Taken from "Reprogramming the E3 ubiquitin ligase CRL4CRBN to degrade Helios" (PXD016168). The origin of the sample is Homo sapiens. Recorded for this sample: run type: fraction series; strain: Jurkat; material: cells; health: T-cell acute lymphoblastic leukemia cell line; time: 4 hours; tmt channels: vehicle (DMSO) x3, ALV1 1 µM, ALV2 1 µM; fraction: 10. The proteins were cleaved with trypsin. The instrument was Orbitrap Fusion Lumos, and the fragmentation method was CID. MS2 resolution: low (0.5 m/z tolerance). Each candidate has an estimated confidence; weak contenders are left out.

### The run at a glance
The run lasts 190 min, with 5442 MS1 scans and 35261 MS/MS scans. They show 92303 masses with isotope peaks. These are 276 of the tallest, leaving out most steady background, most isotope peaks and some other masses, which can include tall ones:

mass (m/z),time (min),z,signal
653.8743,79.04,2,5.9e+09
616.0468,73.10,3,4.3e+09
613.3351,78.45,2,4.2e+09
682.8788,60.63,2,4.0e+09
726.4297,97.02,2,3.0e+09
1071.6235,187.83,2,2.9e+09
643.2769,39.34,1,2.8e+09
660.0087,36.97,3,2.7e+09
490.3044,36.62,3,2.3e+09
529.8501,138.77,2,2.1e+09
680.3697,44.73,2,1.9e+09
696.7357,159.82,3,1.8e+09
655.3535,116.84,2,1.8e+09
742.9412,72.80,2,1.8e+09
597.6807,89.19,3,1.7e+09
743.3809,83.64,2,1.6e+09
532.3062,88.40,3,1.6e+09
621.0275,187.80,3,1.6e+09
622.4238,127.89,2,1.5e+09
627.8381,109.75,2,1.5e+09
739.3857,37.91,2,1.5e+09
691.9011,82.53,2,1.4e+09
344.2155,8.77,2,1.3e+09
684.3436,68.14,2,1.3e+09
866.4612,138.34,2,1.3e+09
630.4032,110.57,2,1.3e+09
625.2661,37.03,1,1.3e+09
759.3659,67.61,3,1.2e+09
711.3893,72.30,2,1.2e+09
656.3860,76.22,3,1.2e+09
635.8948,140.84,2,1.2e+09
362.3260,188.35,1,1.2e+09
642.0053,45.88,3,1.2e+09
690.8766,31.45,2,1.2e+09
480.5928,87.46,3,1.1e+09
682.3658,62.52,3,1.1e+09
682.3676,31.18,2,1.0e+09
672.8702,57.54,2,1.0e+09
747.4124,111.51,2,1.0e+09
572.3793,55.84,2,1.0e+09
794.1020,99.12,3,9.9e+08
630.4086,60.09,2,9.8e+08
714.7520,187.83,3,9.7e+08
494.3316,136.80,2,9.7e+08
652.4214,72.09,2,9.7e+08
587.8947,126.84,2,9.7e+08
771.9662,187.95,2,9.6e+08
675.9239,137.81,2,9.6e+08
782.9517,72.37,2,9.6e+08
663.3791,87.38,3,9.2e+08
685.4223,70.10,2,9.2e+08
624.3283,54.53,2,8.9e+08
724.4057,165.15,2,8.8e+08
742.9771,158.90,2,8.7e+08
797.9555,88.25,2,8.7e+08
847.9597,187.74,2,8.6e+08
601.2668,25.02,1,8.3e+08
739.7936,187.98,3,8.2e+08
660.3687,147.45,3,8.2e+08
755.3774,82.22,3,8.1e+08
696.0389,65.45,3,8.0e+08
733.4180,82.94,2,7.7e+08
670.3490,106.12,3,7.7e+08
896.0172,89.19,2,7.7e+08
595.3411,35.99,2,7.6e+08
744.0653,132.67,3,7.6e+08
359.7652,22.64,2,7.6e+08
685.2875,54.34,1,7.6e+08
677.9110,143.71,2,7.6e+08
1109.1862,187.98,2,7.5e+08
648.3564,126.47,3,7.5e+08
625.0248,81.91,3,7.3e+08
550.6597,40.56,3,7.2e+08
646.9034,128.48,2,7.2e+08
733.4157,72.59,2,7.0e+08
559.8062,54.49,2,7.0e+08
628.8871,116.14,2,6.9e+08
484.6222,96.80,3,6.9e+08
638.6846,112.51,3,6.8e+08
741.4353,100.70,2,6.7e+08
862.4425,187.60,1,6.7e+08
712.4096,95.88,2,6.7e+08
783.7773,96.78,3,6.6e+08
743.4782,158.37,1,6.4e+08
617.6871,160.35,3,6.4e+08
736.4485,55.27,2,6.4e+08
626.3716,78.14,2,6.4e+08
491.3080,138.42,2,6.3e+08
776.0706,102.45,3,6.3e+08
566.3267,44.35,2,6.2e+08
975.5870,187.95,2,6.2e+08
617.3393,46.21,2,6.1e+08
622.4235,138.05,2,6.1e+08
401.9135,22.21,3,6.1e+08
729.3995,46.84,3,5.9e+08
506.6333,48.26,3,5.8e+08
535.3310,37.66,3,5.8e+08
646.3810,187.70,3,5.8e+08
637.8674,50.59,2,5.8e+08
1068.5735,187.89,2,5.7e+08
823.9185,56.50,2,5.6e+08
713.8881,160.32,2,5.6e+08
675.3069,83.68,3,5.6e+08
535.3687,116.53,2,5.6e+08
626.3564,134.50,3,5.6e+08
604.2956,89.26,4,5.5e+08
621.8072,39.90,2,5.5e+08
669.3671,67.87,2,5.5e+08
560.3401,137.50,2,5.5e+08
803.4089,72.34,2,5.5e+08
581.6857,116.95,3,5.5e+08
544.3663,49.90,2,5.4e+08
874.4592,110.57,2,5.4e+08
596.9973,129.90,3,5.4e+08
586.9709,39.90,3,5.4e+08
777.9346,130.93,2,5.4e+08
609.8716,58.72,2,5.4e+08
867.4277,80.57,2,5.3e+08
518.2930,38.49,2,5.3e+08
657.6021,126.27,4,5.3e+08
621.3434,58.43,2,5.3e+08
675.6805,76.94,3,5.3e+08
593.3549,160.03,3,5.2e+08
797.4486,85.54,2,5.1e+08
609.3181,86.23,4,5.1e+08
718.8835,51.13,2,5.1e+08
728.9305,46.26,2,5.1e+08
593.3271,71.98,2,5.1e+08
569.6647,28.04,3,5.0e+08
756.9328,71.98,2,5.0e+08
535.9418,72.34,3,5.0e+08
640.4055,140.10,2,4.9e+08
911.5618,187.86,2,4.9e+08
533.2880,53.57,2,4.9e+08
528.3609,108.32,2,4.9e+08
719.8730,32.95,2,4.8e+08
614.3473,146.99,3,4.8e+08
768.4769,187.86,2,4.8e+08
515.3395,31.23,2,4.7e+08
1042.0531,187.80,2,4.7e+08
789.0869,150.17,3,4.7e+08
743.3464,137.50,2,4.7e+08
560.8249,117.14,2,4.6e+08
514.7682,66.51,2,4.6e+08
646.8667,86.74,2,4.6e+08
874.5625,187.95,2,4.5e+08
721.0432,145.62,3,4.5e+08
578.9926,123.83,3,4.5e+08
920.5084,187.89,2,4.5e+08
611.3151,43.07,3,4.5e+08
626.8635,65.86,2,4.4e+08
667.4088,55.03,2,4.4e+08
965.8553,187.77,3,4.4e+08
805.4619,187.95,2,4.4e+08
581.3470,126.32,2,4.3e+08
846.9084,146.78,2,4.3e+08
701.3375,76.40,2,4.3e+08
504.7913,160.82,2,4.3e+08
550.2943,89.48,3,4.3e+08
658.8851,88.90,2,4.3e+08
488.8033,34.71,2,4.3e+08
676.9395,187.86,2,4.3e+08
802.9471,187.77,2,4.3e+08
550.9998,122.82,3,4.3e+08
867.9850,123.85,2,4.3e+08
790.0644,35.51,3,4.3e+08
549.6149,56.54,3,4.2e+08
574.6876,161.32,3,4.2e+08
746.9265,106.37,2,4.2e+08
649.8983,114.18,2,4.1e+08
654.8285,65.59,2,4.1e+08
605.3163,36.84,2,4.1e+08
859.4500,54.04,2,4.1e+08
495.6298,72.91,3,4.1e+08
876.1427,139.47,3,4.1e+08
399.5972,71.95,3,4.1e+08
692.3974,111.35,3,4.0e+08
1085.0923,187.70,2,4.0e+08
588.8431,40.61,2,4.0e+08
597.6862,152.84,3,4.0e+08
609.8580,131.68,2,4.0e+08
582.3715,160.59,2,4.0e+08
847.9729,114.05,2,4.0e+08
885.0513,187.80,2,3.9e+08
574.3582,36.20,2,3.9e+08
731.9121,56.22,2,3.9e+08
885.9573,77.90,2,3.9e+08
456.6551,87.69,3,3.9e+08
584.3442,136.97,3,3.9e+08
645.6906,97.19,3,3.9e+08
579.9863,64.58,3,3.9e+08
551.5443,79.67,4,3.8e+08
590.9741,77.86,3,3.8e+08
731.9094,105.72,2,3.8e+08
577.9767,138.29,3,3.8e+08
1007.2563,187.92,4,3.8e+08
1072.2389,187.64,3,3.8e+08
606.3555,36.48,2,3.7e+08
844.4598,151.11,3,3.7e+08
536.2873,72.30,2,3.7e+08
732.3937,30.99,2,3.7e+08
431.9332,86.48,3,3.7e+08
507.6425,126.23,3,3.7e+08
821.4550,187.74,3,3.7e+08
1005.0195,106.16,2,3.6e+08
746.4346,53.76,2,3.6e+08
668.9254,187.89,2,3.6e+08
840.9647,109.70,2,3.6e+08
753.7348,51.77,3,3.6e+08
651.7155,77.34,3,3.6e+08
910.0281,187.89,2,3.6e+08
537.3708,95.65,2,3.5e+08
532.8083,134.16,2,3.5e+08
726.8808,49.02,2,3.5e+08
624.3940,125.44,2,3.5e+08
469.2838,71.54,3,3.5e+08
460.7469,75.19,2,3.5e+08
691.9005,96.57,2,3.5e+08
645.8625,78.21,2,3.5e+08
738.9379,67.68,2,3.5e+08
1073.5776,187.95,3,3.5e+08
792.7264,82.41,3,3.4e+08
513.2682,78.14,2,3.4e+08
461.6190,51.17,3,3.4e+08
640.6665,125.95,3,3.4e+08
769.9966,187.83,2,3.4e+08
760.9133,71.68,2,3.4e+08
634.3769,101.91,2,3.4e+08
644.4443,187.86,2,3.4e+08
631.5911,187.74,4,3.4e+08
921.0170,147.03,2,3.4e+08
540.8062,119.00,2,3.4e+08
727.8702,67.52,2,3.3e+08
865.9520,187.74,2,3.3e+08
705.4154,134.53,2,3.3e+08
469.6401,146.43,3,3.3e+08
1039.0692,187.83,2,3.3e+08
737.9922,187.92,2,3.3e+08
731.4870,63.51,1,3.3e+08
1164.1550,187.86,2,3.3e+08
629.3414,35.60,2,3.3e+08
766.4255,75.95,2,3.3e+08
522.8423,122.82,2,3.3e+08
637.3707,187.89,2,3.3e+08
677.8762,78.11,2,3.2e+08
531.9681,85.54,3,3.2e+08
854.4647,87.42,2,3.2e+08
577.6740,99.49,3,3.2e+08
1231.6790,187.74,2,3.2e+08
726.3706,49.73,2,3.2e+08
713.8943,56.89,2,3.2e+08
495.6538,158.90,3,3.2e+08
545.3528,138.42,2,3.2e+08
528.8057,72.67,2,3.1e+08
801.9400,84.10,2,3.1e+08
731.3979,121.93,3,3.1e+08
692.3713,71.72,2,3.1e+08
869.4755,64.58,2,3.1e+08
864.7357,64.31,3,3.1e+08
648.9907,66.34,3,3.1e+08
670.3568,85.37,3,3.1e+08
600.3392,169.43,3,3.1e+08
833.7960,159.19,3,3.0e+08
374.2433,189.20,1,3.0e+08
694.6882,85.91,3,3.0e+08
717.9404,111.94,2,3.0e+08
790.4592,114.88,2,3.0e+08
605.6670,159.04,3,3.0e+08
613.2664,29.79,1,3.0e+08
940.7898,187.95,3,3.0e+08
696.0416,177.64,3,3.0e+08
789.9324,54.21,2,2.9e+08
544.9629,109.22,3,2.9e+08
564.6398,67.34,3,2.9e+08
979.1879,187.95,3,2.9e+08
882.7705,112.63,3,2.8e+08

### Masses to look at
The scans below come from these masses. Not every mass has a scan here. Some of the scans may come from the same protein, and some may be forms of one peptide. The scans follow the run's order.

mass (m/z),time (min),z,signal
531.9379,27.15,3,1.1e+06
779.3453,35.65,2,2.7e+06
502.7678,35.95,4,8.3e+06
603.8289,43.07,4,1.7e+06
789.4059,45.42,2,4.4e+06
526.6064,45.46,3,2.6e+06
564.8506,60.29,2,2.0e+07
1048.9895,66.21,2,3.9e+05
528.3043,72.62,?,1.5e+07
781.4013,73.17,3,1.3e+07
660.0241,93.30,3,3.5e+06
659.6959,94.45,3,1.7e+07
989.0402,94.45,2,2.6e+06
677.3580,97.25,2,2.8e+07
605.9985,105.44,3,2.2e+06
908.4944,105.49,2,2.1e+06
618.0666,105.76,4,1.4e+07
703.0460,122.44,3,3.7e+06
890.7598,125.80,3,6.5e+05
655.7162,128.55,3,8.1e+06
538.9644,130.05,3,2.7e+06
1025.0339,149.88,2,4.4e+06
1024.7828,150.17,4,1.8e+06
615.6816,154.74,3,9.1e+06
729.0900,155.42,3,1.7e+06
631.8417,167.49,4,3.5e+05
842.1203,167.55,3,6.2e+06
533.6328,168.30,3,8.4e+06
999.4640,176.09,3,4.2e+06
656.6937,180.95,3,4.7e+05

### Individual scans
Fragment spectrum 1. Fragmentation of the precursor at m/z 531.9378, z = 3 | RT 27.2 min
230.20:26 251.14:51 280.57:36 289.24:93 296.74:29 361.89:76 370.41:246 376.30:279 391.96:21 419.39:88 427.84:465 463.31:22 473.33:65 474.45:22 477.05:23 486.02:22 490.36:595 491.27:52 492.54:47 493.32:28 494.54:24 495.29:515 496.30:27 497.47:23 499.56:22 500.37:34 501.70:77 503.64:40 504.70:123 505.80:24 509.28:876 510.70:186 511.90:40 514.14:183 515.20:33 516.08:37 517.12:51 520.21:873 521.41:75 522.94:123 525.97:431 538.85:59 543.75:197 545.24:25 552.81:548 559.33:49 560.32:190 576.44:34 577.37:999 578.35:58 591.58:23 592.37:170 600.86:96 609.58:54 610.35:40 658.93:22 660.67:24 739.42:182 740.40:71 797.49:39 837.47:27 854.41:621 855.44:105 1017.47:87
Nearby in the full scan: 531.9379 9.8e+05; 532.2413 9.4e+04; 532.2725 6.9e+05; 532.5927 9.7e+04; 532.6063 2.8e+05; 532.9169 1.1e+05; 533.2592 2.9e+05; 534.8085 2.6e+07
Peptide candidates: {"(+229.16)-QYAM(+15.99)DYSNK(+229.16)": "99%"}
Peak labels:
* 577.37 = y(3)
* 509.28 = b(6)++
* 854.41 = b(5)
* 490.36 = y(2)
* 552.81 = b(7)++
* 427.84 = b(5)++
* 525.97 = prec-H2O+++
* 376.30 = y(1)
* 370.41 = b(4)++
* 543.75 = b(7)-H2O++
* 560.32 = y(3)-NH3
* 739.42 = b(4)
* 592.37 = b(3)
* 600.86 = b(8)-H2O++
* 289.24 = y(3)++
* 1017.47 = b(6)
* 501.70 = y(6)++
* 473.33 = y(2)-NH3
* 578.35 = y(3) iso1
* 491.27 = y(2) iso1
* 559.33 = y(3)-H2O
* 474.45 = y(2)-NH3 iso1

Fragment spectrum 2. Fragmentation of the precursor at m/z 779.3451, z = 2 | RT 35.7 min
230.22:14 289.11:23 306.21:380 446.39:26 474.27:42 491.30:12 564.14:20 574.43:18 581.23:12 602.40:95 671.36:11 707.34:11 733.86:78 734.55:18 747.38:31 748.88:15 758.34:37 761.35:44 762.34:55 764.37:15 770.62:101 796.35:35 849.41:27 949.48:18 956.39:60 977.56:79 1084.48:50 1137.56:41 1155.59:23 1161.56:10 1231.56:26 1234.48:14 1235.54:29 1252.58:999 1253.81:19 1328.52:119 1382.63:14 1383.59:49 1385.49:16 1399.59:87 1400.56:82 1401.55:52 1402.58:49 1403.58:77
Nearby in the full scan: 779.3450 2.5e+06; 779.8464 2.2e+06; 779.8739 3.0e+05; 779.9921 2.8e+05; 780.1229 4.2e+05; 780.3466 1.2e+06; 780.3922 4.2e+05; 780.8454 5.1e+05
Peptide candidates: {"(+229.16)-PFQC(+57.02)SQC(+57.02)DMR": "99%"}
Peak labels:
* 1252.58 = b(8)
* 306.21 = y(2)
* 770.62 = prec-H2O++
* 602.40 = b(3)
* 977.56 = b(6)
* 956.39 = y(7)
* 762.34 = b(4)
* 1084.48 = y(8)
* 1383.59 = b(9)
* 474.27 = b(2)
* 1137.56 = b(7)
* 796.35 = y(6)
* 1235.54 = b(8)-NH3
* 849.41 = b(5)
* 446.39 = a(2)
* 1231.56 = y(9)
* 289.11 = y(2)-NH3
* 574.43 = a(3)
* 581.23 = y(4)

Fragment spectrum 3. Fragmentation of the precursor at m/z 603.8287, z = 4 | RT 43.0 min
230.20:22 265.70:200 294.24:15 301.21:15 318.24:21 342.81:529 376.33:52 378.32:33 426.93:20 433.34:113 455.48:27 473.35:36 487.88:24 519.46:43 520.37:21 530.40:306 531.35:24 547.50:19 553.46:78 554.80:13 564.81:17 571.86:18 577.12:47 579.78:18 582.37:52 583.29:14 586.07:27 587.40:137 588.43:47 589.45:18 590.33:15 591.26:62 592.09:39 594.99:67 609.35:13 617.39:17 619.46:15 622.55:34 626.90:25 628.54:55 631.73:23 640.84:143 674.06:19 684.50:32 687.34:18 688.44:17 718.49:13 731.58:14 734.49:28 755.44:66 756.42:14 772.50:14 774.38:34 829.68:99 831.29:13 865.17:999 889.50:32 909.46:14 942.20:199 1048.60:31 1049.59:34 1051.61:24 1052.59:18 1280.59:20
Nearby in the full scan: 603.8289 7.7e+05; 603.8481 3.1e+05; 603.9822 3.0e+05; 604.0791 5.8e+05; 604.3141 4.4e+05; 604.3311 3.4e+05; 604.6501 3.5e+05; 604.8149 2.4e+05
Peptide candidates: {"(+229.16)-EVEPAPVGGEHPSAAAPGPGK(+229.16)": "99%"}
Peak labels:
* 865.17 = y(17)++ or b(16)++
* 342.81 = y(5)++ or b(4)++
* 530.40 = y(3)
* 265.70 = y(3)++
* 942.20 = b(18)++
* 587.40 = y(4) or b(3)
* 433.34 = y(2)
* 829.68 = y(16)++ or b(15)++
* 376.33 = y(1)
* 531.35 = y(3) iso1

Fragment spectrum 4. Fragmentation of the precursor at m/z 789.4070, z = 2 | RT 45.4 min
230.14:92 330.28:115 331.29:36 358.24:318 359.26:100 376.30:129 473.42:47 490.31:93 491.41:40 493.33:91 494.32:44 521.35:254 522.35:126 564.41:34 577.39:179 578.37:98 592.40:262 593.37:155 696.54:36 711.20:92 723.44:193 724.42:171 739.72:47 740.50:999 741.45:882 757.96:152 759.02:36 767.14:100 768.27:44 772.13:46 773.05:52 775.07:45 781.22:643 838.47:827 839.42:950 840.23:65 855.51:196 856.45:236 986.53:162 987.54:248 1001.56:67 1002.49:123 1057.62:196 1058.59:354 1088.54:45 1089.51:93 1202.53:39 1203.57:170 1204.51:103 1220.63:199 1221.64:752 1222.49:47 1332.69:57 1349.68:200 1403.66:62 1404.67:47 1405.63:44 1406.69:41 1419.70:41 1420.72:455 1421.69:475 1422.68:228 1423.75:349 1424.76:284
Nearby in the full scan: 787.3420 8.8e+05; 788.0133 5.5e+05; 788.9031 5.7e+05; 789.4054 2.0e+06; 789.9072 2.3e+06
Relative to scan 1, the neutral mass is about 15.99 Da lighter. Shared peaks include scan 1's b(3), y(1), y(2) and y(3). Shifted by that mass: scan 1's b(4) to 723.44, b(5) to 838.47, b(6) to 1001.56.
Peptide candidates: {"(+229.16)-QYAMDYSNK(+229.16)": "99%"}
Peak labels:
* 740.50 = y(4)
* 838.47 = b(5)
* 358.24 = b(1)
* 592.40 = b(3)
* 521.35 = b(2)
* 1220.63 = y(8)
* 855.51 = y(5)
* 1057.62 = y(7)
* 723.44 = b(4)
* 577.39 = y(3)
* 1203.57 = y(8)-NH3
* 986.53 = y(6)
* 376.30 = y(1)
* 330.28 = a(1)
* 1204.51 = y(8)-NH3 iso1
* 359.26 = b(1) iso1
* 490.31 = y(2)
* 493.33 = a(2)
* 1001.56 = b(6)
* 473.42 = y(2)-NH3
* 1088.54 = b(7)
* 491.41 = y(2) iso1
* 1202.53 = b(8)
* 564.41 = a(3)

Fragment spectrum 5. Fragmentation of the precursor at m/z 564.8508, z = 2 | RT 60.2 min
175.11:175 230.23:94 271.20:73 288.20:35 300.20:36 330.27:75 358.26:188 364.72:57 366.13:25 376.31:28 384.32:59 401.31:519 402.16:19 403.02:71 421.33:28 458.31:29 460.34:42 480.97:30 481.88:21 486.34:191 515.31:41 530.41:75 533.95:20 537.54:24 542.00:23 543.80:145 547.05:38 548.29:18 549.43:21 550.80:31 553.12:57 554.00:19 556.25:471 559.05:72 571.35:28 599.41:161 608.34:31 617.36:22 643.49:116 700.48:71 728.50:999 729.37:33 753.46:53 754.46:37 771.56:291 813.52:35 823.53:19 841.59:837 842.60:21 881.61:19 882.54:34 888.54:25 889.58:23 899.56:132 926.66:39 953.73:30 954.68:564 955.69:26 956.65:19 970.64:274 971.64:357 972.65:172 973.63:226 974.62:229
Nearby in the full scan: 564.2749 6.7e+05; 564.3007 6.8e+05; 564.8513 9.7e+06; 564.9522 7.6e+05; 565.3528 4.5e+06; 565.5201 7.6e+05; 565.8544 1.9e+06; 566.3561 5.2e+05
Peptide candidates: {"(+229.16)-QQLELIR": "99%"}
Peak labels:
* 728.50 = b(4)
* 841.59 = b(5)
* 954.68 = b(6)
* 401.31 = y(3)
* 556.25 = prec-H2O++
* 771.56 = y(6)
* 486.34 = b(2)
* 358.26 = b(1)
* 175.11 = y(1)
* 599.41 = b(3)
* 643.49 = y(5)
* 330.27 = a(1)
* 530.41 = y(4)
* 271.20 = y(2)-NH3
* 700.48 = a(4)
* 384.32 = y(3)-NH3
* 753.46 = y(6)-H2O
* 926.66 = a(6)
* 288.20 = y(2)
* 729.37 = b(4) iso1
* 458.31 = a(2)
* 571.35 = a(3)
* 955.69 = b(6) iso1
* 842.60 = b(5) iso1
* 823.53 = b(5)-H2O
* 402.16 = y(3) iso1

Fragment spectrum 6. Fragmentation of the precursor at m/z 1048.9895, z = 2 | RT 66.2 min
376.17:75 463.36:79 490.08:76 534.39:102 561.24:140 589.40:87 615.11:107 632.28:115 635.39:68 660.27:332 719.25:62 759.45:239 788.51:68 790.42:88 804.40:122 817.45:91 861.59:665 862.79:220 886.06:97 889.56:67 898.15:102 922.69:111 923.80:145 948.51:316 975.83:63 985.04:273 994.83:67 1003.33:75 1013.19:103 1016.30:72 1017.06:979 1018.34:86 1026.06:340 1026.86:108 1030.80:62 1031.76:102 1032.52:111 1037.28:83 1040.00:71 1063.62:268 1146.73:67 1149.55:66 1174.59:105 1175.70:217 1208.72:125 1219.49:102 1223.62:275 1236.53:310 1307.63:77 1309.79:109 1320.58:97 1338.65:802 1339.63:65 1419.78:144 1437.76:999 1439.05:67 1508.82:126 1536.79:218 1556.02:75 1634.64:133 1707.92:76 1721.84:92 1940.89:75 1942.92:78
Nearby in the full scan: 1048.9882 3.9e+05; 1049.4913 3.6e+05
Peptide candidates: {"YYYAVVDC(+57.02)DSPETASK(+229.16)": "99%"}
Peak labels:
* 1437.76 = y(11)
* 1338.65 = y(10)
* 861.59 = y(6)
* 660.27 = b(5)
* 948.51 = y(7)
* 1236.53 = b(10)
* 1223.62 = y(9)
* 1063.62 = y(8)
* 759.45 = b(6)
* 862.79 = y(6) iso1
* 1536.79 = y(12)
* 1419.78 = y(11)-H2O
* 561.24 = b(4)
* 1634.64 = b(14)
* 804.40 = y(13)++
* 632.28 = a(5)
* 534.39 = y(3)
* 886.06 = y(14)++
* 1320.58 = y(10)-H2O
* 1721.84 = b(15)
* 463.36 = y(2)
* 376.17 = y(1)
* 1040.00 = prec-H2O++
* 635.39 = y(4)
* 1149.55 = b(9)
* 1339.63 = y(10) iso1
* 719.25 = y(11)++

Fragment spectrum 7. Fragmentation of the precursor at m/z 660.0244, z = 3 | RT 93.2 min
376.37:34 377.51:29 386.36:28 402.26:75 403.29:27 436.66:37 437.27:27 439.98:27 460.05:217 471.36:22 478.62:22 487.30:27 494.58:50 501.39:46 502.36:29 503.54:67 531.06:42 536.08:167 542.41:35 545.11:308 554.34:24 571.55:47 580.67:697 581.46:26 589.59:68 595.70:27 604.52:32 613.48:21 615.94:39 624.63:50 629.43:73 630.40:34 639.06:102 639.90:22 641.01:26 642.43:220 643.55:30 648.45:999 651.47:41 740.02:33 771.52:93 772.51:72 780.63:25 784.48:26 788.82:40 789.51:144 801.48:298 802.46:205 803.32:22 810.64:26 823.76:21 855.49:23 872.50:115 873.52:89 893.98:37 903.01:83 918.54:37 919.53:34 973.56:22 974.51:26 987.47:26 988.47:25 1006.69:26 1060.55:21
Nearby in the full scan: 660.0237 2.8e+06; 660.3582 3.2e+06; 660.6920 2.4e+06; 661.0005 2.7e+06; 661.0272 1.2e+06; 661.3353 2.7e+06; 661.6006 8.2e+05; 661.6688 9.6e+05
Peptide candidates: {"(+229.16)-AGIATQFSTAN(+0.98)GQVNLR": "75%", "(+229.16)-AGIATQFSTANGQ(+0.98)VNLR": "15%"}
Peak labels for the first candidate:
* 580.67 = b(10)-H2O++
* 545.11 = b(9)-H2O++
* 801.48 = y(7)
* 460.05 = b(7)++
* 872.50 = y(8)
* 771.52 = b(6)
* 402.26 = y(3)
* 629.43 = y(5)
* 501.39 = y(4)
* 918.54 = b(7)
* 542.41 = b(4)
* 630.40 = y(5) iso1
* 403.29 = y(3) iso1
* 487.30 = y(9)++
* 784.48 = y(7)-NH3
* 973.56 = y(9)
* 471.36 = b(3)
* 1060.55 = y(10)

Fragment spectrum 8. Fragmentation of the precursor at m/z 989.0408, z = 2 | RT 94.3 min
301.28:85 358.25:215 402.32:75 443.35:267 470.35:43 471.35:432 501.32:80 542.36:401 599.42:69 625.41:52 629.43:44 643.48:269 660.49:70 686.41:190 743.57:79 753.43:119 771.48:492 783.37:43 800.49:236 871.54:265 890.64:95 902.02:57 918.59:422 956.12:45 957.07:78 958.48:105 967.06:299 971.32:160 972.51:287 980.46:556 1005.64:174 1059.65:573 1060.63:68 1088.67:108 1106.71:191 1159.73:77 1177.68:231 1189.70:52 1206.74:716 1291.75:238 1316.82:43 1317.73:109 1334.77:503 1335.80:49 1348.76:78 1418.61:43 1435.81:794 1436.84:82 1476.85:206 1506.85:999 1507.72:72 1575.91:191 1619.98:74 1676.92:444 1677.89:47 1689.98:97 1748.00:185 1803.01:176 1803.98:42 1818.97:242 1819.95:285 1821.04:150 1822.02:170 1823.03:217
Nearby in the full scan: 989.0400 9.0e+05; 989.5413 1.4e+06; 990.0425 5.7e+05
Peptide candidates: {"(+229.16)-AGIATQFSTANGQVNLR": "99%"}
Peak labels:
* 1506.85 = y(14)
* 1435.81 = y(13)
* 1206.74 = y(11)
* 1059.65 = y(10)
* 980.46 = prec-H2O++
* 1334.77 = y(12)
* 771.48 = b(6)
* 1676.92 = y(16)
* 471.35 = b(3)
* 918.59 = b(7)
* 542.36 = b(4)
* 972.51 = y(9)
* 643.48 = b(5)
* 443.35 = a(3)
* 871.54 = y(8)
* 1291.75 = b(11)
* 800.49 = y(7)
* 1177.68 = b(10)
* 358.25 = b(2)
* 1476.85 = b(13)
* 1106.71 = b(9)
* 1575.91 = b(14)
* 686.41 = y(6)
* 1803.01 = b(16)
* 1005.64 = b(8)
* 753.43 = b(6)-H2O
* 1317.73 = y(12)-NH3
* 1088.67 = b(9)-H2O
* 1689.98 = b(15)
* 890.64 = a(7)
* 301.28 = b(1)
* 1436.84 = y(13) iso1
* 501.32 = y(4)
* 743.57 = a(6)
* 1348.76 = b(12)
* 1159.73 = b(10)-H2O
* 402.32 = y(3)
* 1619.98 = y(15)
* 1507.72 = y(14) iso1
* 1060.63 = y(10) iso1
* 625.41 = b(5)-H2O
* 1189.70 = y(11)-NH3
* 1335.80 = y(12) iso1
* 1677.89 = y(16) iso1
* 629.43 = y(5)
* 783.37 = y(7)-NH3
* 1316.82 = y(12)-H2O
* 1803.98 = b(16) iso1

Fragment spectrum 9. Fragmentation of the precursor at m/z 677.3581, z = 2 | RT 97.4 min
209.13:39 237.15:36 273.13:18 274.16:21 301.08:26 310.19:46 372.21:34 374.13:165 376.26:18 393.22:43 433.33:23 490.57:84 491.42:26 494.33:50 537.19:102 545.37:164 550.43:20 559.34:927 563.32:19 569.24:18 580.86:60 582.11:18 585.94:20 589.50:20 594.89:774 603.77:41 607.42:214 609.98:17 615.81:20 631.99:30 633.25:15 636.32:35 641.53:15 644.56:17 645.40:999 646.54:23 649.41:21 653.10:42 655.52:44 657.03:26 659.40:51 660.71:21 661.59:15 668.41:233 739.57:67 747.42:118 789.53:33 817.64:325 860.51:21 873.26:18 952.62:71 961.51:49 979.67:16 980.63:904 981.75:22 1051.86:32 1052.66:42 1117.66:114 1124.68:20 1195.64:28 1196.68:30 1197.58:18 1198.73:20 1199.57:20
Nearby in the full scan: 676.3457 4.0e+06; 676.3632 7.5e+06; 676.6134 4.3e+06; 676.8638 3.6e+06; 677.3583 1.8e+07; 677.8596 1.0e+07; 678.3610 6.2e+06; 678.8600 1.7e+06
Peptide candidates: {"(+229.16)-YTLPLYHAM(+15.99)": "99%"}
Peak labels:
* 559.34 = b(7)++
* 980.63 = b(6)
* 594.89 = b(8)++
* 817.64 = b(5)
* 668.41 = prec-H2O++
* 607.42 = b(3)
* 374.13 = y(3)
* 747.42 = y(6)
* 1117.66 = b(7)
* 537.19 = y(4)
* 952.62 = a(6)
* 494.33 = b(2)
* 961.51 = y(8)
* 393.22 = b(1)
* 237.15 = y(2)
* 789.53 = a(5)
* 981.75 = b(6) iso1
* 860.51 = y(7)
* 589.50 = b(3)-H2O

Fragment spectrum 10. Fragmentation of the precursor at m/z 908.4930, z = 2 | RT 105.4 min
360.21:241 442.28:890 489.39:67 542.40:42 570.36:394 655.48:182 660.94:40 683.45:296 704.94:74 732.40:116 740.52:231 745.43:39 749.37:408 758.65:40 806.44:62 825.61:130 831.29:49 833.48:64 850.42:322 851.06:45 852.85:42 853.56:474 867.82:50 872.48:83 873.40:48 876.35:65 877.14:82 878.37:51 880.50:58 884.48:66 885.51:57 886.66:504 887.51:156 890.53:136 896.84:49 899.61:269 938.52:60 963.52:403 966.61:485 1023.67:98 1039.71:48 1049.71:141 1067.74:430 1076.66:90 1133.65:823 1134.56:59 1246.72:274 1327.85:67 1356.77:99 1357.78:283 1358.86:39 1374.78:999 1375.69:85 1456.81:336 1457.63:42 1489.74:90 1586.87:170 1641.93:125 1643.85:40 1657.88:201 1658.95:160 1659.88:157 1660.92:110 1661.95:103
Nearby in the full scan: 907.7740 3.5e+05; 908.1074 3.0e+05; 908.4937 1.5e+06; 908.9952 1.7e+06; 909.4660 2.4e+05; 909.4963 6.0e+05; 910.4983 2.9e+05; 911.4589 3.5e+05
Peptide candidates: {"(+229.16)-PDQIGIITPYEGQR": "99%"}
Peak labels:
* 1374.78 = y(12)
* 442.28 = b(2)
* 1133.65 = y(10)
* 966.61 = b(7)
* 853.56 = b(6)
* 1067.74 = b(8)
* 749.37 = y(6)
* 963.52 = y(8)
* 570.36 = b(3)
* 1456.81 = b(11)
* 850.42 = y(7)
* 683.45 = b(4)
* 1357.78 = y(12)-NH3
* 1246.72 = y(11)
* 899.61 = prec-H2O++
* 360.21 = y(3)
* 740.52 = b(5)
* 655.48 = a(4)
* 1049.71 = b(8)-H2O
* 825.61 = a(6)
* 1641.93 = b(13)
* 732.40 = y(6)-NH3
* 1356.77 = y(12)-H2O
* 1076.66 = y(9)
* 1489.74 = y(13)
* 1375.69 = y(12) iso1
* 1327.85 = b(10)
* 489.39 = y(4)
* 833.48 = y(7)-NH3
* 1134.56 = y(10) iso1
* 1039.71 = a(8)
* 542.40 = a(3)
* 1457.63 = b(11) iso1
* 745.43 = y(13)++
* 1358.86 = y(12)-NH3 iso1

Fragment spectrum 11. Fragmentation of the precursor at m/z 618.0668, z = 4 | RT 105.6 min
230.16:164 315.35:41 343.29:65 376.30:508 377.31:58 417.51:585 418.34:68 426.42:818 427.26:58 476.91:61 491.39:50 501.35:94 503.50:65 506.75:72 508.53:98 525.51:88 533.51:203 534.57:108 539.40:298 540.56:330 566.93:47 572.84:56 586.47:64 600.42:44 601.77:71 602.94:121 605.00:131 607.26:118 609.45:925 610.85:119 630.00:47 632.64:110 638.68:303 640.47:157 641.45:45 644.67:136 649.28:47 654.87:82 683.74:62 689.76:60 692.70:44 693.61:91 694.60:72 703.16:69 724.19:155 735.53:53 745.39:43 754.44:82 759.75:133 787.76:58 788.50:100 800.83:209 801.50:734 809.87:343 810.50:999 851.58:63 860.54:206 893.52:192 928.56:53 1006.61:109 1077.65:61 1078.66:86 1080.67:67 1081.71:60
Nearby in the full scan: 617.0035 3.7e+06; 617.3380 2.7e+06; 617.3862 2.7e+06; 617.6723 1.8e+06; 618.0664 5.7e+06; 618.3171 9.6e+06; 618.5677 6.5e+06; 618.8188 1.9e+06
Peptide candidates: {"(+229.16)-YDC(+57.02)FLHPFHATPNTYK(+229.16)": "99%"}
Peak labels:
* 426.42 = y(5)++
* 376.30 = y(1)
* 809.87 = b(11)++
* 540.56 = b(11)+++
* 539.40 = y(2)
* 533.51 = b(6)++
* 640.47 = y(3)
* 724.19 = b(9)++
* 644.67 = b(14)+++
* 759.75 = b(10)++
* 610.85 = b(13)+++
* 1006.61 = y(7)-NH3
* 754.44 = y(4)
* 703.16 = y(10)++
* 851.58 = y(5)
* 377.31 = y(1) iso1
* 928.56 = b(5)
* 641.45 = y(3) iso1

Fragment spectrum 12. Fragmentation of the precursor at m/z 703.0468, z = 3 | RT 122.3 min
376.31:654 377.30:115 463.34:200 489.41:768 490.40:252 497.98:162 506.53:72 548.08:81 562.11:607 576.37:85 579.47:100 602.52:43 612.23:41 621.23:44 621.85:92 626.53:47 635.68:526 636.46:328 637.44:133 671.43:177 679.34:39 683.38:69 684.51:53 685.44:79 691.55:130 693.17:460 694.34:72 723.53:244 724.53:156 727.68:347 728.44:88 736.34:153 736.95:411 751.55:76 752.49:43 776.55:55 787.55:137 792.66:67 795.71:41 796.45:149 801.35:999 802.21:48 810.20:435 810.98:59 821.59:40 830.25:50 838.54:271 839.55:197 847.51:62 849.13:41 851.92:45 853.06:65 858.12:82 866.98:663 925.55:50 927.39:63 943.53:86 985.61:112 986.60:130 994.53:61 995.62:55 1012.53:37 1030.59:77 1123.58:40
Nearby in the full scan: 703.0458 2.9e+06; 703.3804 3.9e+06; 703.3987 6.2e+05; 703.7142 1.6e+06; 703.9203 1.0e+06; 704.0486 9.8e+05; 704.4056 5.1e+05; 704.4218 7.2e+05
Peptide candidates: {"(+229.16)-HLVGDQDQFDSFLK(+229.16)": "99%"}
Peak labels:
* 489.41 = y(2)
* 376.31 = y(1)
* 562.11 = b(8)++
* 635.68 = b(9)++
* 693.17 = b(10)++
* 810.20 = b(12)++
* 636.46 = y(3) or b(4)
* 838.54 = y(5)
* 490.40 = y(2) iso1
* 723.53 = y(4)
* 497.98 = b(7)++
* 736.34 = y(10)++ or b(11)++
* 377.30 = y(1) iso1
* 985.61 = y(6)
* 579.47 = b(3)
* 751.55 = b(5)
* 994.53 = b(7)
* 752.49 = b(5) iso1
* 821.59 = y(5)-NH3

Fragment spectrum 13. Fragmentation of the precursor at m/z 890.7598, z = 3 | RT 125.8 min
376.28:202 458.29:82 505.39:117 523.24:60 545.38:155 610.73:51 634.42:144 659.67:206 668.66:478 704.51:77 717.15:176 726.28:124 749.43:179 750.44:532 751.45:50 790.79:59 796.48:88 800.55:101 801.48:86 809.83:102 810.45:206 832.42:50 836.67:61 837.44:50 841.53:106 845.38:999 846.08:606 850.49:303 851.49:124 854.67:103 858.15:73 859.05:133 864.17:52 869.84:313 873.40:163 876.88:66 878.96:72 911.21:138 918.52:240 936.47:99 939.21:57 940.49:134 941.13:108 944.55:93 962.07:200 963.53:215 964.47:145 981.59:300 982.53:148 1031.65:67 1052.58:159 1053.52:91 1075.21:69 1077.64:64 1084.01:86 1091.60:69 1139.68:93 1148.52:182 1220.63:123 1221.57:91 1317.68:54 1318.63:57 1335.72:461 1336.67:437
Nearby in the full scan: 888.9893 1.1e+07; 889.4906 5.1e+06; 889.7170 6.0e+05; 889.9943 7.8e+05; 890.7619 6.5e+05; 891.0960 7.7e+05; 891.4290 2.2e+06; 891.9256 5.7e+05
Peptide candidates: {"(+229.16)-VESPGTYQQ(+0.98)DPWAMTDEEK(+229.16)": "80%", "(+229.16)-VESPGTYQ(+0.98)QDPWAMTDEEK(+229.16)": "15%"}
Peak labels for the first candidate:
* 845.38 = b(13)++
* 668.66 = y(9)++ or b(10)++
* 1335.72 = y(9) or b(10)
* 850.49 = y(5)
* 981.59 = y(6)
* 963.53 = b(7)
* 376.28 = y(1)
* 749.43 = y(4)
* 1052.58 = y(7)
* 545.38 = b(3)
* 982.53 = y(6) iso1
* 634.42 = y(3)
* 911.21 = b(14)++
* 726.28 = y(10)++
* 851.49 = y(5) iso1
* 1220.63 = b(9)
* 505.39 = y(2)
* 854.67 = y(12)++
* 809.83 = b(12)++
* 800.55 = b(6)
* 1053.52 = y(7) iso1
* 1221.57 = b(9) iso1
* 458.29 = b(2)
* 1091.60 = b(8)
* 836.67 = b(13)-H2O++
* 832.42 = y(5)-H2O

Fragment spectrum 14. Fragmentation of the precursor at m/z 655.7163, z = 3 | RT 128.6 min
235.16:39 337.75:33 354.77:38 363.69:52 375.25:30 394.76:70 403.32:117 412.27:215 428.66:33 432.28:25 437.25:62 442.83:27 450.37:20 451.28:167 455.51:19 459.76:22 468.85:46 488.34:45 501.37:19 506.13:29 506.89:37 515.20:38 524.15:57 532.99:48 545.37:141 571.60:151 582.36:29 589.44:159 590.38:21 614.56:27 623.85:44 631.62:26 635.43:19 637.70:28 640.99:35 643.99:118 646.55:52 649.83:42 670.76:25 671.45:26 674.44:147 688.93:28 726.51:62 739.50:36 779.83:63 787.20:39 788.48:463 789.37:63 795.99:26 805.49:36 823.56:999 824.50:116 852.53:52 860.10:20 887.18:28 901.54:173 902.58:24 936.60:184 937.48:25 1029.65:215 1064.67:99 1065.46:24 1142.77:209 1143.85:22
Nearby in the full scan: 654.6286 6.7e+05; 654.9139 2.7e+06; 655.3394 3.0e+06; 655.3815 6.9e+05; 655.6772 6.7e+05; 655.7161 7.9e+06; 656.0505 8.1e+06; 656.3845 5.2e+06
Peptide candidates: {"(+229.16)-TTIENIQLPHTLLSR": "99%"}
Peak labels:
* 823.56 = y(7)
* 788.48 = b(5)
* 412.27 = y(7)++
* 1029.65 = b(7)
* 1142.77 = b(8)
* 936.60 = y(8)
* 901.54 = b(6)
* 451.28 = b(6)++
* 589.44 = y(5)
* 674.44 = b(4)
* 545.37 = b(3)
* 403.32 = y(7)-H2O++
* 824.50 = y(7) iso1
* 1064.67 = y(9)
* 789.37 = b(5) iso1
* 726.51 = y(6)
* 852.53 = b(13)++
* 532.99 = y(9)++
* 468.85 = y(8)++
* 488.34 = y(4)
* 805.49 = y(7)-H2O
* 739.50 = b(11)++
* 375.25 = y(3)
* 688.93 = b(10)++
* 795.99 = b(12)++
* 432.28 = b(2)
* 937.48 = y(8) iso1
* 902.58 = b(6) iso1
* 1143.85 = b(8) iso1
* 590.38 = y(5) iso1

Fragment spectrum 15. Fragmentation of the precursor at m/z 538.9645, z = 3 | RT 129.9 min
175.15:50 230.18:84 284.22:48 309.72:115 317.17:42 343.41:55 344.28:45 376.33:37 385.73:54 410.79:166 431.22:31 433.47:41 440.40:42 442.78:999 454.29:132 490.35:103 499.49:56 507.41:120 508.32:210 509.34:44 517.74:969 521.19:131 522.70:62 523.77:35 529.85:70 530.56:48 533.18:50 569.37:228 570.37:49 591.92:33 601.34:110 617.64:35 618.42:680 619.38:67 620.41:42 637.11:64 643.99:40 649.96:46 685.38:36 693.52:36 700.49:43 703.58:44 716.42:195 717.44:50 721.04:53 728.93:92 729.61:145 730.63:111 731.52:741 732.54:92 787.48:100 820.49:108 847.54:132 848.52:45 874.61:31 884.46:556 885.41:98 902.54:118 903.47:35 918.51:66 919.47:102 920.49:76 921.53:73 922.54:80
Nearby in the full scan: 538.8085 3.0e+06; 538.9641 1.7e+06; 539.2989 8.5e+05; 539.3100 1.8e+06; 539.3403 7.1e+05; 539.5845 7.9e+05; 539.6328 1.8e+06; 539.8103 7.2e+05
Peptide candidates: {"(+229.16)-IFQIPWM(+15.99)HAAR": "99%"}
Peak labels:
* 442.78 = y(7)++
* 731.52 = b(4)
* 618.42 = b(3)
* 884.46 = y(7)
* 454.29 = y(4)
* 309.72 = b(3)++
* 601.34 = y(5)
* 490.35 = b(2)
* 787.48 = y(6)
* 885.41 = y(7) iso1
* 732.54 = b(4) iso1
* 619.38 = b(3) iso1
* 343.41 = b(1)
* 721.04 = b(10)++
* 175.15 = y(1)
* 649.96 = b(8)++
* 317.17 = y(3)
* 685.38 = b(9)++

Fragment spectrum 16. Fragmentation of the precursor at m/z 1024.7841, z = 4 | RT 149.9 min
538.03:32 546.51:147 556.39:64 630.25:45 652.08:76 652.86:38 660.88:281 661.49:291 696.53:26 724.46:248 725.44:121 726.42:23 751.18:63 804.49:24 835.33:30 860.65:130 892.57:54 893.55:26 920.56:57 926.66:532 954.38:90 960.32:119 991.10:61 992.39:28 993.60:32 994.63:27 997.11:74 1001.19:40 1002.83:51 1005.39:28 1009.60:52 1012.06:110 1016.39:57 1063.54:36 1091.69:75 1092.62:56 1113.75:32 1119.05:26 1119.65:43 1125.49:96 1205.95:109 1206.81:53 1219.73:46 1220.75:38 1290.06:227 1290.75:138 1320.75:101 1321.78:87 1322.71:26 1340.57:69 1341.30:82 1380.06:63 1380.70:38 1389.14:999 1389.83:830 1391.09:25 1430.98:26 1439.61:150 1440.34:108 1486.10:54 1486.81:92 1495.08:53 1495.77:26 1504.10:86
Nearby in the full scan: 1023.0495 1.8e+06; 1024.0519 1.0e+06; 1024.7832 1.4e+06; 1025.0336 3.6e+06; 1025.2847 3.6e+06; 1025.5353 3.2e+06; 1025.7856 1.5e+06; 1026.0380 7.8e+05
Peptide candidates: {"(+229.16)-APASPAPAQAQTPTPAPAPASSQAPLRPEDDILYQWR": "90%"}
Peak labels:
* 1389.14 = y(25)++
* 1389.83 = a(13)
* 660.88 = b(12)++
* 724.46 = b(6)
* 1290.06 = y(23)++
* 1439.61 = y(26)++
* 546.51 = b(10)++
* 725.44 = b(6) iso1
* 1012.06 = b(20)++
* 1205.95 = y(21)++
* 1320.75 = b(12)
* 1321.78 = b(12) iso1
* 1091.69 = b(10)
* 556.39 = b(4)
* 1092.62 = b(10) iso1
* 892.57 = b(8)
* 1219.73 = b(11)
* 1220.75 = b(11) iso1
* 993.60 = y(7)
* 893.55 = b(8) iso1

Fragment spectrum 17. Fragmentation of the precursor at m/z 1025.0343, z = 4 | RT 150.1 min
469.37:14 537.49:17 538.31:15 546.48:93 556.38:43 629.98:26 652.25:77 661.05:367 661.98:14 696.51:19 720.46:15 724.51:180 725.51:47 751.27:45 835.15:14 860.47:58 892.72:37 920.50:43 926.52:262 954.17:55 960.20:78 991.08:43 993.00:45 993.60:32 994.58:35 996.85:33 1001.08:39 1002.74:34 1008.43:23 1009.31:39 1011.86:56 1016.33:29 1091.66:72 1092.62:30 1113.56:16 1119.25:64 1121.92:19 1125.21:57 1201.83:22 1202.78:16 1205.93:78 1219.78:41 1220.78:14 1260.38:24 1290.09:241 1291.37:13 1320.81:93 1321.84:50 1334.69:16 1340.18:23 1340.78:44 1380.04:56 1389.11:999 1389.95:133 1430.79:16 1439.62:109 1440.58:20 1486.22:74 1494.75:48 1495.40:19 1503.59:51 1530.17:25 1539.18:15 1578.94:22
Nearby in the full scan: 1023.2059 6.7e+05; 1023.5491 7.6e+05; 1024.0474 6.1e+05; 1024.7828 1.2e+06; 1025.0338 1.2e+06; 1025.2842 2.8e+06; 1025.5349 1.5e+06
Peptide candidates: {"(+229.16)-APASPAPAQAQTPTPAPAPASSQAPLRPEDDILYQWR at M+1": "65%", "(+229.16)-APASPAPAQAQTPTPAPAPASSQ(+0.98)APLRPEDDILYQWR": "25%"}
Peak labels for the first candidate:
* 1389.11 = y(25)++
* 661.05 = b(12)++
* 926.52 = y(25)+++
* 1290.09 = y(23)++
* 724.51 = b(6)
* 1439.62 = y(26)++
* 1320.81 = b(12)
* 546.48 = b(10)++
* 1205.93 = y(21)++
* 652.25 = y(4)
* 1503.59 = y(27)++
* 1321.84 = b(12) iso1
* 725.51 = b(6) iso1
* 556.38 = b(4)
* 1219.78 = b(11)
* 993.60 = y(7)
* 1340.18 = y(24)++
* 469.37 = b(3)
* 1220.78 = b(11) iso1

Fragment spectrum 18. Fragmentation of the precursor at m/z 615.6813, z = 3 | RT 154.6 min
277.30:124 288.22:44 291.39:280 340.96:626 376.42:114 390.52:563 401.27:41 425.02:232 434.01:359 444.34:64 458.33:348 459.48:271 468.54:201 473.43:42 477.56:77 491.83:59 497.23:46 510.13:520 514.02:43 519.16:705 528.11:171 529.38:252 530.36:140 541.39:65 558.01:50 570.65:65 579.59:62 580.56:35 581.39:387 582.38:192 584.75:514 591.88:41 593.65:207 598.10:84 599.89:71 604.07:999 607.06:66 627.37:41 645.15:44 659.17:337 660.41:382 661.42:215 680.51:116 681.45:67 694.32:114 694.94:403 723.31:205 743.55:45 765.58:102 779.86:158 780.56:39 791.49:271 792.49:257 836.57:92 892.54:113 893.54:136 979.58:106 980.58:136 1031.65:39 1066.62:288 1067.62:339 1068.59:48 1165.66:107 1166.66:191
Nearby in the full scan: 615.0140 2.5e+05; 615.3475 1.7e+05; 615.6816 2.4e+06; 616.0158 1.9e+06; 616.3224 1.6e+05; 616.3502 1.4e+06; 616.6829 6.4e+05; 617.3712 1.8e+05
Peptide candidates: {"(+229.16)-ITHVVSSTMMAGLLR": "99%"}
Peak labels:
* 340.96 = b(4)++
* 390.52 = b(5)++
* 581.39 = b(3)
* 660.41 = y(6)
* 434.01 = b(6)++
* 458.33 = y(4)
* 659.17 = b(10)++
* 1066.62 = y(10)
* 291.39 = b(3)++
* 791.49 = y(7)
* 529.38 = y(5)
* 661.42 = y(6) iso1
* 593.65 = b(9)++
* 723.31 = b(12)++
* 582.38 = b(3) iso1
* 528.11 = b(8)++
* 779.86 = b(13)++
* 680.51 = b(4)
* 694.32 = b(11)++
* 892.54 = y(8)
* 1165.66 = y(11)
* 979.58 = y(9)
* 477.56 = b(7)++
* 681.45 = b(4) iso1
* 444.34 = b(2)
* 288.22 = y(2)
* 401.27 = y(3)

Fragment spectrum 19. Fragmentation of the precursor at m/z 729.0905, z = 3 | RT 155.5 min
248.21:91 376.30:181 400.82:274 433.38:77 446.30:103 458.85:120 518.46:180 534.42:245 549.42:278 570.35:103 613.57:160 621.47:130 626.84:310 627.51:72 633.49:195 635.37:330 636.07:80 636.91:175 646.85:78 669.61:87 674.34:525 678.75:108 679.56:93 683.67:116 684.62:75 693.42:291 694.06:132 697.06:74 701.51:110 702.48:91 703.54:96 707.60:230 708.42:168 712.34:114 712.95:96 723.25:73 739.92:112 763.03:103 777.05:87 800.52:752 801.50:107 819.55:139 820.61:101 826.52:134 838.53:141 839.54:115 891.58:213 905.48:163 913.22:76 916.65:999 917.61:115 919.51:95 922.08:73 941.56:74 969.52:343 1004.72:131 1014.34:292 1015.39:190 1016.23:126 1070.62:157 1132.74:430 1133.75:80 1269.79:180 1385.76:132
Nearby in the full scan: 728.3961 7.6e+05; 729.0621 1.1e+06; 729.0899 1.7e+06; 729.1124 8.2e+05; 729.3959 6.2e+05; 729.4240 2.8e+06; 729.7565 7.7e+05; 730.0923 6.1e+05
Peptide candidates: {"(+229.16)-LTTFQALQHPWVTGK(+229.16)": "99%"}
Peak labels:
* 916.65 = y(6)
* 1132.74 = b(8)
* 635.37 = b(9)++
* 626.84 = b(9)-H2O++ or b(9)-NH3++
* 534.42 = y(3)
* 891.58 = b(6)
* 633.49 = y(4)
* 376.30 = y(1)
* 1269.79 = b(9)
* 905.48 = b(14)++
* 819.55 = y(5)
* 826.52 = b(12)++
* 1004.72 = b(7)
* 458.85 = y(6)++
* 683.67 = y(10)++
* 917.61 = y(6) iso1
* 777.05 = b(11)++
* 1133.75 = b(8) iso1
* 433.38 = y(2)
* 913.22 = y(14)-H2O++
* 723.25 = prec-H2O+++
* 922.08 = y(14)++

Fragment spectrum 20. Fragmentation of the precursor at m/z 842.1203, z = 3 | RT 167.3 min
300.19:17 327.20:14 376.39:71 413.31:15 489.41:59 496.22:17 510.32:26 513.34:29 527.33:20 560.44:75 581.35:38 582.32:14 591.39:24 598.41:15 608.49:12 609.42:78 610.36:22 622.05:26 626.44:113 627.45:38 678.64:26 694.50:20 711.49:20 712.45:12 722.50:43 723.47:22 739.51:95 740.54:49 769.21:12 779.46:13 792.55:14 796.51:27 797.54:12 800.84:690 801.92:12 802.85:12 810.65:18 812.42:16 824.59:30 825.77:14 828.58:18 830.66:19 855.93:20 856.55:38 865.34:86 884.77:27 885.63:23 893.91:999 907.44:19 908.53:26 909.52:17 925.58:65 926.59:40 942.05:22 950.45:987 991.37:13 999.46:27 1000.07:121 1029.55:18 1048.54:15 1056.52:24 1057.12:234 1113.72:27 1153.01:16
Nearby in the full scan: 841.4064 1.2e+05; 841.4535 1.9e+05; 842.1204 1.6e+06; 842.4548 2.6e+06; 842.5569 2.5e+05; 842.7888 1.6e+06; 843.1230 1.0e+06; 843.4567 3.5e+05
Peptide candidates: {"LGEINVIGEPFLNVNC(+57.02)EHIK(+229.16)": "99%"}
Peak labels:
* 893.91 = y(13)++
* 950.45 = y(14)++ or b(17)++
* 800.84 = y(11)++
* 626.44 = y(3) or b(6)
* 739.51 = b(7)
* 865.34 = y(12)++
* 376.39 = y(1)
* 925.58 = b(9)
* 489.41 = y(2)
* 740.54 = b(7) iso1
* 722.50 = b(7)-NH3
* 926.59 = b(9) iso1
* 796.51 = b(8)
* 510.32 = b(5)-NH3
* 622.05 = y(8)++
* 908.53 = b(9)-NH3
* 723.47 = b(7)-NH3 iso1
* 909.52 = b(9)-NH3 iso1
* 797.54 = b(8) iso1

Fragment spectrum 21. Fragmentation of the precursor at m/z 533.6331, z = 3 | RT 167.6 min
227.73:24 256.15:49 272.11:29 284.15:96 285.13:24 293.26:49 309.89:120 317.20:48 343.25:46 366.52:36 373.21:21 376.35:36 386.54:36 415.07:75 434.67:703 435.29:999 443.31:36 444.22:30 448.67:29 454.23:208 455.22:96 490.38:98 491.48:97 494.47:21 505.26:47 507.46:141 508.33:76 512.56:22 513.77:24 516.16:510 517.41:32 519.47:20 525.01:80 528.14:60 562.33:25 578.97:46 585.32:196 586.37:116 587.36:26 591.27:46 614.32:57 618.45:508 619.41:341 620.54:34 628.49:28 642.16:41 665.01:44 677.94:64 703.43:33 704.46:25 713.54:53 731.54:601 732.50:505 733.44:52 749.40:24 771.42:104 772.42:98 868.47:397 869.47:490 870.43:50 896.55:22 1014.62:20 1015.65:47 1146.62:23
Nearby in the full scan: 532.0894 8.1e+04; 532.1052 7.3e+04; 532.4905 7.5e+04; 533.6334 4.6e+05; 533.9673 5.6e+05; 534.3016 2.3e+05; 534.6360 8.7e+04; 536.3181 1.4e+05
Relative to scan 15, this peptide measures about 15.99 Da lighter. The peaks in common include scan 15's b(1), b(2), b(3), b(3)++, b(4), y(3) and y(4). Shifted by that mass, divided by the ion's charge: scan 15's y(5) to 585.32, y(6) to 771.42, y(7) to 868.47, y(7)++ to 434.67.
Peptide candidates: {"(+229.16)-IFQIPWMHAAR": "99%"}
Peak labels:
* 434.67 = y(7)++
* 731.54 = b(4)
* 618.45 = b(3)
* 868.47 = y(7)
* 454.23 = y(4)
* 585.32 = y(5)
* 309.89 = b(3)++
* 771.42 = y(6)
* 490.38 = b(2)
* 713.54 = b(4)-H2O
* 293.26 = y(5)++
* 317.20 = y(3)
* 343.25 = b(1)
* 227.73 = y(4)++
* 1014.62 = b(6)

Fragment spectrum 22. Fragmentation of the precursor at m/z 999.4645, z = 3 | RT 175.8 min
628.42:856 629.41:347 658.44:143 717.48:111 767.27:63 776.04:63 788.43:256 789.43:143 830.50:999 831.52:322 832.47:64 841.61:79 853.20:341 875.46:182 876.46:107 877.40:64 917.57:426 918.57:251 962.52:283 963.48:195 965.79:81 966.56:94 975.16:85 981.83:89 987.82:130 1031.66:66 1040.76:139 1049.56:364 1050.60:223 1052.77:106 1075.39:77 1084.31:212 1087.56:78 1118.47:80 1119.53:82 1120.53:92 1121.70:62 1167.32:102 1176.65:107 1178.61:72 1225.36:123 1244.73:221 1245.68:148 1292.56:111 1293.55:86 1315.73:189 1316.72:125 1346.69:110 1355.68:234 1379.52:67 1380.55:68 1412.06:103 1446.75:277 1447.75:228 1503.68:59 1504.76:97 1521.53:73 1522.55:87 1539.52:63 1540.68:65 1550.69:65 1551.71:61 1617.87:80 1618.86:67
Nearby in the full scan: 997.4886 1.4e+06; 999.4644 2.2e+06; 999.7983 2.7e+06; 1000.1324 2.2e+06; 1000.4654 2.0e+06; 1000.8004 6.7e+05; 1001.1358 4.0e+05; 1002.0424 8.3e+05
Peptide candidates: {"(+229.16)-GMEGLISPTEAMGNSN(+0.98)GASSSC(+57.02)PGWLR": "70%", "none of these": "30%"}
Peak labels:
* 830.50 = b(6)
* 628.42 = y(5)
* 917.57 = b(7)
* 1049.56 = y(9)
* 629.41 = y(5) iso1
* 853.20 = b(15)++
* 831.52 = b(6) iso1
* 962.52 = y(8)
* 1446.75 = b(12)
* 788.43 = y(6)
* 918.57 = b(7) iso1
* 1447.75 = b(12) iso1
* 1050.60 = y(9) iso1
* 1244.73 = b(10)
* 1084.31 = y(21)++
* 963.48 = y(8) iso1
* 1315.73 = b(11)
* 875.46 = y(7)
* 1245.68 = b(10) iso1
* 658.44 = b(11)++
* 789.43 = y(6) iso1
* 1040.76 = y(20)++
* 1316.72 = b(11) iso1
* 717.48 = b(5)
* 1292.56 = y(12)
* 876.46 = y(7) iso1
* 1052.77 = b(20)-H2O++
* 1120.53 = y(10)
* 1293.55 = y(12) iso1
* 1617.87 = b(14)
* 841.61 = y(16)++
* 1087.56 = a(9)
* 1380.55 = y(13) iso1
* 1618.86 = b(14) iso1
* 1379.52 = y(13)
* 1550.69 = y(15)
* 776.04 = y(15)++
* 1121.70 = y(10) iso1
* 1551.71 = y(15) iso1
* 1503.68 = b(13)

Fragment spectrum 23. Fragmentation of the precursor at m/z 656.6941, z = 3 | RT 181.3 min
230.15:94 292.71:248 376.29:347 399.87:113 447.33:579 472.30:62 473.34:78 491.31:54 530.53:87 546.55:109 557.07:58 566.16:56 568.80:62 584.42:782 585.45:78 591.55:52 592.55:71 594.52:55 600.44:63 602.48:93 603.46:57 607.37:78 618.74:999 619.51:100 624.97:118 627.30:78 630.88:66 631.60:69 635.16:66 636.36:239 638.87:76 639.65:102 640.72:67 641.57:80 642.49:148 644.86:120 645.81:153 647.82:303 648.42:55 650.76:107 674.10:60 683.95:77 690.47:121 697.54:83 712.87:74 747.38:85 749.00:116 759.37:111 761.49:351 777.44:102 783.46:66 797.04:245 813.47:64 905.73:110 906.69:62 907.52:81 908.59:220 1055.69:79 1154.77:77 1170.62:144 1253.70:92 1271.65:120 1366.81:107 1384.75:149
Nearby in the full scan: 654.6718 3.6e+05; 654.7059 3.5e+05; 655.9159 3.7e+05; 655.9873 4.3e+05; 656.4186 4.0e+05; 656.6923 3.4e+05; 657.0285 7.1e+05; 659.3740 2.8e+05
Peptide candidates: {"(+229.16)-LEFASMFDTIHAK(+229.16)": "99%"}
Peak labels:
* 584.42 = y(3)
* 447.33 = y(2)
* 761.49 = b(11)++
* 376.29 = y(1)
* 292.71 = y(3)++
* 797.04 = b(12)++
* 636.36 = b(9)++
* 908.59 = b(6)
* 1384.75 = b(10)
* 1170.62 = b(8)
* 690.47 = b(4)
* 1271.65 = b(9)
* 749.00 = y(11)++
* 399.87 = y(5)++
* 650.76 = prec-H2O+++
* 1366.81 = b(10)-H2O
* 777.44 = b(5)
* 1253.70 = b(9)-H2O
* 697.54 = y(4)
* 1055.69 = b(7)
* 585.45 = y(3) iso1
* 627.30 = b(9)-H2O++
* 683.95 = b(10)-H2O++
* 630.88 = y(9)-H2O++
* 813.47 = y(12)++
* 472.30 = b(2)
* 591.55 = a(3)

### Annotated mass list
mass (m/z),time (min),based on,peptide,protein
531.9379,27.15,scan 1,(+229.16)-QYAM(+15.99)DYSNK(+229.16),IFIT3
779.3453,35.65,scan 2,(+229.16)-PFQC(+57.02)SQC(+57.02)DMR,ZNF148
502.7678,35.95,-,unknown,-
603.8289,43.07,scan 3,(+229.16)-EVEPAPVGGEHPSAAAPGPGK(+229.16),RPUSD2
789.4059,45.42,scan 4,(+229.16)-QYAMDYSNK(+229.16),IFIT3
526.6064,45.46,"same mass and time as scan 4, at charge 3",(+229.16)-QYAMDYSNK(+229.16),IFIT3
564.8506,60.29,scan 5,(+229.16)-QQLELIR,CEP85
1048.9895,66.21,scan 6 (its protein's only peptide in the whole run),YYYAVVDC(+57.02)DSPETASK(+229.16),ESF1 (rests on one peptide)
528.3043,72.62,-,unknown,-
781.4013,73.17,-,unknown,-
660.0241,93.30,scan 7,(+229.16)-AGIATQFSTAN(+0.98)GQVNLR (site uncertain),ZNF148
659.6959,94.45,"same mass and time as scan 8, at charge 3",(+229.16)-AGIATQFSTANGQVNLR,ZNF148
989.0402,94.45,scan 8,(+229.16)-AGIATQFSTANGQVNLR,ZNF148
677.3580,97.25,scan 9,(+229.16)-YTLPLYHAM(+15.99),RNPEP
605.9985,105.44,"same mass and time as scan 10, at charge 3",(+229.16)-PDQIGIITPYEGQR,UPF1
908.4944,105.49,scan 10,(+229.16)-PDQIGIITPYEGQR,UPF1
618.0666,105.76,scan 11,(+229.16)-YDC(+57.02)FLHPFHATPNTYK(+229.16),EZH2
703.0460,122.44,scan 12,(+229.16)-HLVGDQDQFDSFLK(+229.16),RNPEP
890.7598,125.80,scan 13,(+229.16)-VESPGTYQQ(+0.98)DPWAMTDEEK(+229.16) (site uncertain),AIP
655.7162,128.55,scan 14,(+229.16)-TTIENIQLPHTLLSR,MCM4
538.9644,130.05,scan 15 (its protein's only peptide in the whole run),(+229.16)-IFQIPWM(+15.99)HAAR,IRF2 (rests on one peptide)
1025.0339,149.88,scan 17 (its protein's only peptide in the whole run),(+229.16)-APASPAPAQAQTPTPAPAPASSQAPLRPEDDILYQWR at M+1 (uncertain),PROSER3 (rests on one peptide)
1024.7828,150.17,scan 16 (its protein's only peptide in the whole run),(+229.16)-APASPAPAQAQTPTPAPAPASSQAPLRPEDDILYQWR,PROSER3 (rests on one peptide)
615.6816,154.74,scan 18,(+229.16)-ITHVVSSTMMAGLLR,SHCBP1
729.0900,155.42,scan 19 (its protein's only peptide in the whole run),(+229.16)-LTTFQALQHPWVTGK(+229.16),CAMK4 (rests on one peptide)
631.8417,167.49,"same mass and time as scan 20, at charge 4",LGEINVIGEPFLNVNC(+57.02)EHIK(+229.16),MCM4
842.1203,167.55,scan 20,LGEINVIGEPFLNVNC(+57.02)EHIK(+229.16),MCM4
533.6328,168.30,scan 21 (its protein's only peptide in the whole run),(+229.16)-IFQIPWMHAAR,IRF2 (rests on one peptide)
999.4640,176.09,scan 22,(+229.16)-GMEGLISPTEAMGNSN(+0.98)GASSSC(+57.02)PGWLR (uncertain),"NEK9, if the peptide is right"
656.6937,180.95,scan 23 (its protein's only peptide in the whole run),(+229.16)-LEFASMFDTIHAK(+229.16),CPLANE1 (rests on one peptide)

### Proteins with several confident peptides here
- Scans 2, 7 and 8: 2 peptides of Zinc finger protein 148 (ZNF148, Q9UQR1). These scans cover residues 198-207 and 742-758 of its 794 residues.
- Scans 9 and 12: 2 peptides of Aminopeptidase B (RNPEP, Q9H4A4). These scans cover residues 426-439 and 603-611 of its 650 residues.
- Scans 14 and 20: 2 peptides of DNA replication licensing factor MCM4 (MCM4, P33991). These scans cover residues 197-216 and 629-643 of its 863 residues.